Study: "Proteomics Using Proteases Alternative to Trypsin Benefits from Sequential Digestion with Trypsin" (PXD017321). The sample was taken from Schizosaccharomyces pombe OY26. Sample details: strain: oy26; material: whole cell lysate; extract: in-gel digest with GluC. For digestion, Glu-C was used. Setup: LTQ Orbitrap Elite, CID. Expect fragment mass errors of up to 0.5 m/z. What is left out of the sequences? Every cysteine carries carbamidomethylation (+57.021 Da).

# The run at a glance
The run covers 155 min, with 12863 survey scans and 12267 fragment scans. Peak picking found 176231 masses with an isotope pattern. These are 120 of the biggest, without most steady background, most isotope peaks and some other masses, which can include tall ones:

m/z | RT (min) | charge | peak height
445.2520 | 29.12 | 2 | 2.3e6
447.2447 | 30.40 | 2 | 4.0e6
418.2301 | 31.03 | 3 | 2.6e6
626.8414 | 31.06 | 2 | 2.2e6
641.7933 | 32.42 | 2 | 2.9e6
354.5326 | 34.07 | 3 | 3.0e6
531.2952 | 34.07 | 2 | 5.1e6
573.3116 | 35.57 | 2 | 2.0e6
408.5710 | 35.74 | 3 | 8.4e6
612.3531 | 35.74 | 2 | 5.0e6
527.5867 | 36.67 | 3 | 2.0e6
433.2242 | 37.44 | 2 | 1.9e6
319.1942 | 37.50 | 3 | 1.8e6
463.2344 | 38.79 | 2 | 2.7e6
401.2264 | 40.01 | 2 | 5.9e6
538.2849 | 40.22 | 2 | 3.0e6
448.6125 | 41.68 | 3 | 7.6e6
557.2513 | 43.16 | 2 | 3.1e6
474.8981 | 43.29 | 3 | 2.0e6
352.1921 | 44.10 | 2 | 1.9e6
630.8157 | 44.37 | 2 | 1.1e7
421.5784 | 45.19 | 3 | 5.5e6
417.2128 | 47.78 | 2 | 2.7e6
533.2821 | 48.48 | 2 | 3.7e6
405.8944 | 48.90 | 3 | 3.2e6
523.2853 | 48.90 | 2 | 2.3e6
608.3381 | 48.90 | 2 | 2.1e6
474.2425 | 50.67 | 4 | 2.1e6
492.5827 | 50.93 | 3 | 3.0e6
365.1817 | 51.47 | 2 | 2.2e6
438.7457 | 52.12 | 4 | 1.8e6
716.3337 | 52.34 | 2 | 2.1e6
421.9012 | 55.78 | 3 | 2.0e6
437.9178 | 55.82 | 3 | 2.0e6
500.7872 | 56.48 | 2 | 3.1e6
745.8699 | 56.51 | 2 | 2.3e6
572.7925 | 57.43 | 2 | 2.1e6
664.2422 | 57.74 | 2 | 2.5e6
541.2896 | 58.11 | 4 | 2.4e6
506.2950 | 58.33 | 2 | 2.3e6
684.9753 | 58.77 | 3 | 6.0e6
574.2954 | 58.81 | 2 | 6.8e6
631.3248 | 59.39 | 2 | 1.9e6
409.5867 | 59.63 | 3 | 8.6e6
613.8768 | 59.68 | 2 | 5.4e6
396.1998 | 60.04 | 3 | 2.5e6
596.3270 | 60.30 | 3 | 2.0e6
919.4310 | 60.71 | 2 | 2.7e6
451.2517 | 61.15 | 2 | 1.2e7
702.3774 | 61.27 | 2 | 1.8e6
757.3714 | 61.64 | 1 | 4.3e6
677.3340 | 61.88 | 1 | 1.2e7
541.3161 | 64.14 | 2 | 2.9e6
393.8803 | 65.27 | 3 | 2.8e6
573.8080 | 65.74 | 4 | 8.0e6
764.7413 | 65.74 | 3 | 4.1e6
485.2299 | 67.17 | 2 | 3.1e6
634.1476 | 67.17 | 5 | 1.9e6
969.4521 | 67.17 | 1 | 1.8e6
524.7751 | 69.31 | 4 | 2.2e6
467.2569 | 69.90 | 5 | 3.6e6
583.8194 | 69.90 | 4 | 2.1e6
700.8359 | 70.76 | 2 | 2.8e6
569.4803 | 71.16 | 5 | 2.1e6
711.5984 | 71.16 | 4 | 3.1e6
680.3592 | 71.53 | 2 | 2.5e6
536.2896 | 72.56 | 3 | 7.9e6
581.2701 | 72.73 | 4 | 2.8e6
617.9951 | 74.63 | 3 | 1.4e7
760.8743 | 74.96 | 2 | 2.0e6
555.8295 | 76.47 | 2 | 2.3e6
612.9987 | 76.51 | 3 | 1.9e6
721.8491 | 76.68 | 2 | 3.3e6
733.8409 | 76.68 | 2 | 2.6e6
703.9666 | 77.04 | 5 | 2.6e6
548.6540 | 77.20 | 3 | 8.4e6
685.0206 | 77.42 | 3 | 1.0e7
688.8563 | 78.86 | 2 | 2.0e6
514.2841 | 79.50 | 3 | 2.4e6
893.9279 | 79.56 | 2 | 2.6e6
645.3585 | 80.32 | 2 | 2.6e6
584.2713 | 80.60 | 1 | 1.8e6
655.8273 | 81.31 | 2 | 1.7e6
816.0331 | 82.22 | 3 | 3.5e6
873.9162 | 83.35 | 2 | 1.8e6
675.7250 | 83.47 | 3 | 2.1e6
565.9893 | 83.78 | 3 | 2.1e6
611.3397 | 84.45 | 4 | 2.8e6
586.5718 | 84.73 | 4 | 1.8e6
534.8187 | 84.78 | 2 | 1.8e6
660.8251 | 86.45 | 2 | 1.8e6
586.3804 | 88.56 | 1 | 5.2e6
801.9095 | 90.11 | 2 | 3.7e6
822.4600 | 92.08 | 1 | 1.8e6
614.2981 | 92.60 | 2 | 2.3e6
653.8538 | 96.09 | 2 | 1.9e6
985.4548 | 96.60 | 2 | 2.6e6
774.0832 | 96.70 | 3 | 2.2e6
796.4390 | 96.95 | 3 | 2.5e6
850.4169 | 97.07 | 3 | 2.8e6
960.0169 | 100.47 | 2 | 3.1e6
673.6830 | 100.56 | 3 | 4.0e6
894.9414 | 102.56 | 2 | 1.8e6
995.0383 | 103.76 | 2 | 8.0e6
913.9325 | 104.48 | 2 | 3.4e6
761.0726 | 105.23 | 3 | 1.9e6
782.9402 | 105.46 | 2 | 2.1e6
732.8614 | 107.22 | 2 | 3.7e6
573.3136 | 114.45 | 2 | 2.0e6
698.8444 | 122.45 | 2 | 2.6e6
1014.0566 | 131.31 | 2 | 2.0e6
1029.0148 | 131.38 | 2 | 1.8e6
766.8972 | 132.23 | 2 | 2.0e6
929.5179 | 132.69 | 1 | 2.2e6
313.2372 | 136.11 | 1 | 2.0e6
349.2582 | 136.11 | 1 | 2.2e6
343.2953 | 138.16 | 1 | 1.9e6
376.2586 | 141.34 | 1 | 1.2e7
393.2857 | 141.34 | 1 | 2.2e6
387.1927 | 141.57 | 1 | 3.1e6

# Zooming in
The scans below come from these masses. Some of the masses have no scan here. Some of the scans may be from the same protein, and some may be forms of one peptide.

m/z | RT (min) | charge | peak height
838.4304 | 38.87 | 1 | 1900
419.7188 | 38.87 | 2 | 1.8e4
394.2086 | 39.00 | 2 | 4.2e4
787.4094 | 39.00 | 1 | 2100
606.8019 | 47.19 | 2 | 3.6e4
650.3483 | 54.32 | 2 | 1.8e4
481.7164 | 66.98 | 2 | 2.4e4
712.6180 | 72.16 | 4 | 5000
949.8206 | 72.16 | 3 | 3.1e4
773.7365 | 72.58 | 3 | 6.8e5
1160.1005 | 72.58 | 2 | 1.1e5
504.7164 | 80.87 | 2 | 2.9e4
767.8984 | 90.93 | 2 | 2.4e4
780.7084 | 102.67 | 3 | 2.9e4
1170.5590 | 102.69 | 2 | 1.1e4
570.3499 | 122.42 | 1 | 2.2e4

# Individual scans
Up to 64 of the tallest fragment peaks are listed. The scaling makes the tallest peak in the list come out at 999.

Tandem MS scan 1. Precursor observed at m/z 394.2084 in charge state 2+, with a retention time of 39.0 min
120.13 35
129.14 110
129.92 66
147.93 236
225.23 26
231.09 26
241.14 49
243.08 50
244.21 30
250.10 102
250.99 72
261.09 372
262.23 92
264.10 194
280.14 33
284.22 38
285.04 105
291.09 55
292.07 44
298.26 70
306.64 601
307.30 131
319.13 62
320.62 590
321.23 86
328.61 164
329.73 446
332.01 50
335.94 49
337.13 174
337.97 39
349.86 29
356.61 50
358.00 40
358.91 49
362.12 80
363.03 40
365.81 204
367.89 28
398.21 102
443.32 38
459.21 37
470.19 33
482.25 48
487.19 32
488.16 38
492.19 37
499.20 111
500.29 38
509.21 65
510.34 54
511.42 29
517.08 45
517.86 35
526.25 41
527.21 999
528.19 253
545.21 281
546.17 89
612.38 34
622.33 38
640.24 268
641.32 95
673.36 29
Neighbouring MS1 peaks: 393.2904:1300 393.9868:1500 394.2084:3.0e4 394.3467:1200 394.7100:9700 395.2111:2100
Ranking:
1. GGKFHLE | 99%
From: Ubiquitin-conjugating enzyme E2 13 (ubc13, O13685)
Identified fragments:
immonium F: 120.13
y1: 147.93
y2: 261.09
b5++ or y4-H2O++: 264.10
b6++: 320.62
y5++: 337.13
a4: 362.12
y6++: 365.81
y3: 398.21
a5: 499.20
b5-H2O: 509.21
b5: 527.21
b5 M+1: 528.19
y4: 545.21
y4 M+1: 546.17
b6-H2O: 622.33
b6: 640.24
b6 M+1: 641.32
y5: 673.36

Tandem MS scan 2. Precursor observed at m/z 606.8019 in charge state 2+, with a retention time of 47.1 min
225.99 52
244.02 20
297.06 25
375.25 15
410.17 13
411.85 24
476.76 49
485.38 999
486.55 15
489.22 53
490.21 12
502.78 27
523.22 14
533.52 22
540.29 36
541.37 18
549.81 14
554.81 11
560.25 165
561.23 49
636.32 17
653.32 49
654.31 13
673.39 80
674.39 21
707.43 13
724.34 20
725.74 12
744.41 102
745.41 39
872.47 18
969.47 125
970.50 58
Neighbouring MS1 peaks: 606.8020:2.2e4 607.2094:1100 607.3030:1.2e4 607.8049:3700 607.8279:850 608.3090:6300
Ranking:
1. NEPQAIANARE | 99%
From: Ubiquitin-conjugating enzyme E2 13 (ubc13, O13685)
Identified fragments:
b2-H2O: 225.99
b2: 244.02
y9++: 485.38
y4: 489.22
y4 M+1: 490.21
b5-NH3: 523.22
b5: 540.29
b5 M+1: 541.37
y5: 560.25
y5 M+1: 561.23
b6-NH3: 636.32
b6: 653.32
b6 M+1: 654.31
y6: 673.39
y6 M+1: 674.39
b7: 724.34
y7: 744.41
y7 M+1: 745.41
y9: 969.47
y9 M+1: 970.50

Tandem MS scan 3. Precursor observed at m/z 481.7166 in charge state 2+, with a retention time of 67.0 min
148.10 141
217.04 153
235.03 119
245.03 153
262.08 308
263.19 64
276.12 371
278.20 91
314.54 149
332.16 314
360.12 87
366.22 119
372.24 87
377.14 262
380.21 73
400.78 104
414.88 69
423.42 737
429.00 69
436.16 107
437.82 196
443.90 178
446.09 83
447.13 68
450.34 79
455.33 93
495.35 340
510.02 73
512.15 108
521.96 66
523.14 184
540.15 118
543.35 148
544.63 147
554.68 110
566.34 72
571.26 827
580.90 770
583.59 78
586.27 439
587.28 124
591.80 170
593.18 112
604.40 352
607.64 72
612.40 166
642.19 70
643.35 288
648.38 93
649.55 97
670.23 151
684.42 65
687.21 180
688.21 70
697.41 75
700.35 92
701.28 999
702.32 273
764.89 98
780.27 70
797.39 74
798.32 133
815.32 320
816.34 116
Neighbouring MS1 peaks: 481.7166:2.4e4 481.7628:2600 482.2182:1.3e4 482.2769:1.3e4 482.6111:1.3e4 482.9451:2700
Ranking:
1. FNDYFKE | 99%
From: Cell division control protein 15 (cdc15, Q09822)
Identified fragments:
y1: 148.10
b2-NH3: 245.03
b2: 262.08
y2: 276.12
b3-NH3: 360.12
b3: 377.14
a4: 512.15
b4-NH3: 523.14
b4: 540.15
y4: 586.27
y4 M+1: 587.28
b5-NH3: 670.23
b5: 687.21
b5 M+1: 688.21
y5: 701.28
y5 M+1: 702.32
b6-NH3 or y6-NH3: 798.32
y6: 815.32
y6 M+1: 816.34

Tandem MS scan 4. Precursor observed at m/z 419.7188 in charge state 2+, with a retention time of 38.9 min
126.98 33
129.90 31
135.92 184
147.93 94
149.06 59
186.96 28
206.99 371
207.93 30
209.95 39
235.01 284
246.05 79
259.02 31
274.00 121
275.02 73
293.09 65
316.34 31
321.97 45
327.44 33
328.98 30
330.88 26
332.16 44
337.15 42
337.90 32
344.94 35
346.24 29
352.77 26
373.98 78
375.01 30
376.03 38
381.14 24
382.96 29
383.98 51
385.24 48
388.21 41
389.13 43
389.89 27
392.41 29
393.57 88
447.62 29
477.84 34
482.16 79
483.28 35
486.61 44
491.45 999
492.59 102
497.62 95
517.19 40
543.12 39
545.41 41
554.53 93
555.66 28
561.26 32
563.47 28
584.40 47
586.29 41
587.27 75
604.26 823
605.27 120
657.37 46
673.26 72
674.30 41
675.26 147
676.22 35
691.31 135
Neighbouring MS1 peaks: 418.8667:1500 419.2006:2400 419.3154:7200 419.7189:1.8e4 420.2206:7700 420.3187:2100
Ranking:
1. YASKLQE | 99%
From: Cell division control protein 15 (cdc15, Q09822)
Identified fragments:
y1: 147.93
a2: 206.99
b2: 235.01
b3: 321.97
y3: 389.13
y4: 517.19
y5-H2O: 586.29
y5-NH3: 587.27
y5: 604.26
y5 M+1: 605.27
y6-H2O: 657.37
b6-H2O: 673.26
y6: 675.26
y6 M+1: 676.22
b6: 691.31

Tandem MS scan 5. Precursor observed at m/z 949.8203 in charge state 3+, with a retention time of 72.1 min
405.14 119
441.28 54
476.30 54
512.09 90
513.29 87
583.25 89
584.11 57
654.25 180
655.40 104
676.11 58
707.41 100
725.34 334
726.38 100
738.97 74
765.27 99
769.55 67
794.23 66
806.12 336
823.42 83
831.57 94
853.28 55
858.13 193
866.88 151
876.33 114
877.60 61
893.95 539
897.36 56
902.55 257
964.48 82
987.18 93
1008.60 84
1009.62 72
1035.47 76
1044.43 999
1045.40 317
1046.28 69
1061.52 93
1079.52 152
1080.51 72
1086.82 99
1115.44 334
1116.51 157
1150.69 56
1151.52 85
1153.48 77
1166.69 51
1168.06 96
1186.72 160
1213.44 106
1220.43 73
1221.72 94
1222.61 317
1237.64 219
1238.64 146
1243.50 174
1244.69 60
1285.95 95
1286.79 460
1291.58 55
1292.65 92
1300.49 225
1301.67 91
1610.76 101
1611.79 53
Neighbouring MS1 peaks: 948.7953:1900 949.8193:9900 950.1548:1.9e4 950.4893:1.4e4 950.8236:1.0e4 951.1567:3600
Ranking:
1. KLATVPSGGAAAAAAPAAAGGAAPAAEEAAKEE | 99%
From: Large ribosomal subunit protein P2C (rpp203, O14317)
Identified fragments:
y3: 405.14
y4: 476.30
b18++: 738.97
y18++: 806.12
b21++: 831.57
b22-H2O++ or b31+++: 858.13
b22++: 866.88
y8: 876.33
b23-H2O++ or b23-NH3++: 893.95
b23++: 902.55
y10: 1044.43
y10 M+1: 1045.40
b27++: 1086.82
y11: 1115.44
y11 M+1: 1116.51
b28++: 1151.52
b14: 1166.69
y28++: 1168.06
b29++: 1186.72
b30++: 1222.61
b15: 1237.64
b15 M+1: 1238.64
y13: 1243.50
y13 M+1: 1244.69
b31++: 1285.95
y14: 1300.49
y14 M+1: 1301.67
y18: 1610.76
y18 M+1: 1611.79

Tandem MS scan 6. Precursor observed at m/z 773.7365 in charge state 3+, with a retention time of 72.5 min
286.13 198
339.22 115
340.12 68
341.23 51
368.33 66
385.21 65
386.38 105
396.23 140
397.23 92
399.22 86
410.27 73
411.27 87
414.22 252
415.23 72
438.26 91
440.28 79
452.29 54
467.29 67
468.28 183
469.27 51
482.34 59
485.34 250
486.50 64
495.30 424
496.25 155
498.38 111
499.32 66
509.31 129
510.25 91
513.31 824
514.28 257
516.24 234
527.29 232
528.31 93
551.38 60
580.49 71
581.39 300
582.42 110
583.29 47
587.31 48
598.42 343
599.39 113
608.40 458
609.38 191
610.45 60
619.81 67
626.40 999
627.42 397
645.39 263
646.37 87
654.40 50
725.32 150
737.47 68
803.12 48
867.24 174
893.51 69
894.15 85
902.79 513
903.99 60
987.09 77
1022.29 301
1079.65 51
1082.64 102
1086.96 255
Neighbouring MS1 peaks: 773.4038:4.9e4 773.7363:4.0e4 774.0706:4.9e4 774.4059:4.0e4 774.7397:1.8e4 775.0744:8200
Relative to scan 5, this peptide measures about 528.25 Da lighter. Recurring here: scan 5's b22++ and b23++. Moved by the same mass, divided by the ion's charge: that scan's b31++ to 1022.29 (b26++ here), y10 to 516.24 (y5 here), y11 to 587.31 (y6 here), y18 to 1082.64 (y13 here).
Ranking:
1. KLATVPSGGAAAAAAPAAAGGAAPAAEE | 90%
From: Large ribosomal subunit protein P2C (rpp203, O14317)
Identified fragments:
b4-H2O: 396.23
b4: 414.22
b4 M+1: 415.23
a5: 485.34
b5-H2O: 495.30
b5-H2O M+1: 496.25
b5: 513.31
b5 M+1: 514.28
y5: 516.24
y6: 587.31
b8-NH3: 737.47
b22++: 867.24
b23-H2O++: 893.51
b23++: 902.79
b26++: 1022.29
y13: 1082.64

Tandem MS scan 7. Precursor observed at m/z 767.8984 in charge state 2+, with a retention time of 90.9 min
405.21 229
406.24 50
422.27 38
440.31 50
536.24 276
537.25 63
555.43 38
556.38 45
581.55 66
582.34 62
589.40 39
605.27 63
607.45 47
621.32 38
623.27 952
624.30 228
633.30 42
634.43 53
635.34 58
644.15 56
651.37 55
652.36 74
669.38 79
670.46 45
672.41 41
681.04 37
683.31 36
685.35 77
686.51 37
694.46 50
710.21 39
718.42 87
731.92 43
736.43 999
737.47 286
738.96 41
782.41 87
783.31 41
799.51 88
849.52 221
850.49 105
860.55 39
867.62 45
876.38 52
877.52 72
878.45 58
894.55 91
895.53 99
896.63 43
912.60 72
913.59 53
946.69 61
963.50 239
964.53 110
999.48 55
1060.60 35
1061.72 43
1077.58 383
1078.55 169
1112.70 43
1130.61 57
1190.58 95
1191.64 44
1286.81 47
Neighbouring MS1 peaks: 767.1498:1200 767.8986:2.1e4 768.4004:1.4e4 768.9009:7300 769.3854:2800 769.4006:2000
Ranking:
1. VGSTLNNILSMRTE | 99%
From: Cell division control protein 15 (cdc15, Q09822)
Identified fragments:
y3: 405.21
y3 M+1: 406.24
b5-H2O: 440.31
y4: 536.24
y4 M+1: 537.25
b6-NH3: 555.43
y5-H2O: 605.27
y5: 623.27
y5 M+1: 624.30
b7-NH3: 669.38
b7-NH3 M+1: 670.46
y6-H2O or y13++: 718.42
y6: 736.43
y6 M+1: 737.47
b8-NH3: 782.41
b8-NH3 M+1: 783.31
b8: 799.51
y7: 849.52
y7 M+1: 850.49
b9-H2O: 894.55
b9-NH3: 895.53
b9-NH3 M+1: 896.63
b9: 912.60
b9 M+1: 913.59
y8: 963.50
y8 M+1: 964.53
b10: 999.48
y9-NH3: 1060.60
y9: 1077.58
y9 M+1: 1078.55
b11: 1130.61
y10: 1190.58
y10 M+1: 1191.64
b12: 1286.81

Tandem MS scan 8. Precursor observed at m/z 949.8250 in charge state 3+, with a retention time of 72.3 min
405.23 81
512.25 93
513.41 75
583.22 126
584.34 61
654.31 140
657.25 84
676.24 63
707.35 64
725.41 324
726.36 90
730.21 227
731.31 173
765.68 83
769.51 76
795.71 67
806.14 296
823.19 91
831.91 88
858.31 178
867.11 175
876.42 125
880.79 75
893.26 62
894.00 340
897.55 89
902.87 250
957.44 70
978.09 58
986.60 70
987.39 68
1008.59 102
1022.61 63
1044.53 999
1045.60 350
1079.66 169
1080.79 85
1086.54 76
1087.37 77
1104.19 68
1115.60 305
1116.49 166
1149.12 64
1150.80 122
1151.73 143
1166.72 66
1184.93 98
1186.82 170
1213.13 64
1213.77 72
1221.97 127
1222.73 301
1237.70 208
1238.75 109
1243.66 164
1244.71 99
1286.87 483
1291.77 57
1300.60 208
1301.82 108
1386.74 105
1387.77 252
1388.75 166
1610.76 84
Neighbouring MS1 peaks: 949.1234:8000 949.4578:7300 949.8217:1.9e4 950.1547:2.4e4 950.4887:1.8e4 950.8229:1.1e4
Same precursor as scan 5 and at about the same time. Shared peaks include scan 5's y3, y8, y10, y11, y13, y14, y18 and y18++.
Ranking:
1. KLATVPSGGAAAAAAPAAAGGAAPAAEEAAKEE | 90%
From: Large ribosomal subunit protein P2C (rpp203, O14317)
Identified fragments:
y3: 405.23
y6: 676.24
b19-H2O++: 765.68
y18++: 806.14
b21++: 831.91
b22++: 867.11
y8: 876.42
b23++: 902.87
b25++: 986.60
y10: 1044.53
y10 M+1: 1045.60
b27++: 1086.54
y11: 1115.60
y11 M+1: 1116.49
b14: 1166.72
b29++: 1186.82
b30-H2O++: 1213.13
b15: 1237.70
b15 M+1: 1238.75
y13: 1243.66
y13 M+1: 1244.71
y14: 1300.60
y18: 1610.76

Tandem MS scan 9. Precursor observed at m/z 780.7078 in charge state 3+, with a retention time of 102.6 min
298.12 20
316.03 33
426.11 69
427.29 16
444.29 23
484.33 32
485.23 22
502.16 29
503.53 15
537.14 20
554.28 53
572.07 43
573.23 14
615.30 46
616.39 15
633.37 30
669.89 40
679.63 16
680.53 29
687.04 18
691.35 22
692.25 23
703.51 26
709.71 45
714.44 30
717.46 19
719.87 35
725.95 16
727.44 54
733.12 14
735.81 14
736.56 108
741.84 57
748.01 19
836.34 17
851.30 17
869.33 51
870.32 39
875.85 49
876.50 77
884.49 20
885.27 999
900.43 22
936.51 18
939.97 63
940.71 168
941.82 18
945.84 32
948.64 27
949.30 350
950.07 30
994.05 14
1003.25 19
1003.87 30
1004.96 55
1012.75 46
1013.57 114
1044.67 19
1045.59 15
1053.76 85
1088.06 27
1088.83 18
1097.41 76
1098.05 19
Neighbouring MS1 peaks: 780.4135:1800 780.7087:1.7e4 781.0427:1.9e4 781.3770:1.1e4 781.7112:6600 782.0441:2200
Ranking:
1. [+42.0106]-GDTQQPTVLDRFAPHALDTSE | 99%
From: Prolyl 3,4-dihydroxylase ofd1 (ofd1, Q11120)
Identified fragments:
b3-H2O: 298.12
b3: 316.03
b4-H2O: 426.11
b4-H2O M+1: 427.29
b5: 572.07
b5 M+1: 573.23
y13++ or b13++: 736.56
y16++: 885.27
y17-NH3++: 940.71
y17++: 949.30
b19++: 1053.76
b10: 1097.41

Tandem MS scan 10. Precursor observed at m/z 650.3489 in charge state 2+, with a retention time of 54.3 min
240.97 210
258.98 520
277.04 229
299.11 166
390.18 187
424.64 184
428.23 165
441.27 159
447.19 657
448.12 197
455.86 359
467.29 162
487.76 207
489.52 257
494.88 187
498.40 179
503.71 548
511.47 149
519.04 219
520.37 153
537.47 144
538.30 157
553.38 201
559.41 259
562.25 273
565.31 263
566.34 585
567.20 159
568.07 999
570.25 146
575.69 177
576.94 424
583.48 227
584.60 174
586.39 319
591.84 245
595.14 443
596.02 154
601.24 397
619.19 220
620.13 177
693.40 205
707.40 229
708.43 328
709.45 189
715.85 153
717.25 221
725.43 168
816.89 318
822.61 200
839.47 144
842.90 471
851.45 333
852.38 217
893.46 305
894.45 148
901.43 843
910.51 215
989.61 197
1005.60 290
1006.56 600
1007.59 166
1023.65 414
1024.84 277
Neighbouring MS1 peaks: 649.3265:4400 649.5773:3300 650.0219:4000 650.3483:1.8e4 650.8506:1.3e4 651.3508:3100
Ranking:
1. QQKVVAANAIEE | 99%
From: Cell division control protein 15 (cdc15, Q09822)
Identified fragments:
y2: 277.04
y3: 390.18
b9++: 455.86
b4-NH3: 467.29
b5-H2O: 565.31
b5-NH3: 566.34
b5-NH3 M+1: 567.20
b11++: 576.94
b5: 583.48
y11++: 586.39
b7-H2O: 707.40
y7: 717.25
b7: 725.43
b8: 839.47
b9: 910.51
b10-H2O: 1005.60
b10: 1023.65
b10 M+1: 1024.84

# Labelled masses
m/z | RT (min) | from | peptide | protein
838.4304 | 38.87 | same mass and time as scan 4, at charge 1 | YASKLQE | cdc15
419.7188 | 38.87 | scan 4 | YASKLQE | cdc15
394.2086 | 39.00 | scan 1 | GGKFHLE | ubc13
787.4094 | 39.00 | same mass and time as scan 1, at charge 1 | GGKFHLE | ubc13
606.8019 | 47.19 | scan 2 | NEPQAIANARE | ubc13
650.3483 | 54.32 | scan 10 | QQKVVAANAIEE | cdc15
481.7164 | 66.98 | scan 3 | FNDYFKE | cdc15
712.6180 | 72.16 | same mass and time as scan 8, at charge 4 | KLATVPSGGAAAAAAPAAAGGAAPAAEEAAKEE | rpp203
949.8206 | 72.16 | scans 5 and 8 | KLATVPSGGAAAAAAPAAAGGAAPAAEEAAKEE | rpp203
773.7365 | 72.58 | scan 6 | KLATVPSGGAAAAAAPAAAGGAAPAAEE | rpp203
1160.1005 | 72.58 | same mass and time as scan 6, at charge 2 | KLATVPSGGAAAAAAPAAAGGAAPAAEE | rpp203
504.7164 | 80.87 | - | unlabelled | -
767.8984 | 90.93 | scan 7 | VGSTLNNILSMRTE | cdc15
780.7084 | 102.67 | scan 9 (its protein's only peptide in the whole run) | [+42.0106]-GDTQQPTVLDRFAPHALDTSE | ofd1 (rests on one peptide)
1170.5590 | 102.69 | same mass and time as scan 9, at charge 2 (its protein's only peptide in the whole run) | [+42.0106]-GDTQQPTVLDRFAPHALDTSE | ofd1 (rests on one peptide)
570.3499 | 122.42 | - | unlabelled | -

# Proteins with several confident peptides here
- Scans 1 and 2: 2 peptides of Ubiquitin-conjugating enzyme E2 13 (ubc13, O13685). These scans cover residues 48-54 and 131-141 of its 148 residues.
- Scans 3, 4, 7 and 10: 4 peptides of Cell division control protein 15 (cdc15, Q09822). These scans cover residues 65-71, 82-95, 127-138 and 293-299 of its 927 residues.
- Scans 5, 6 and 8: 2 peptides of Large ribosomal subunit protein P2C (rpp203, O14317). These scans cover residues 61-93 of its 110 residues.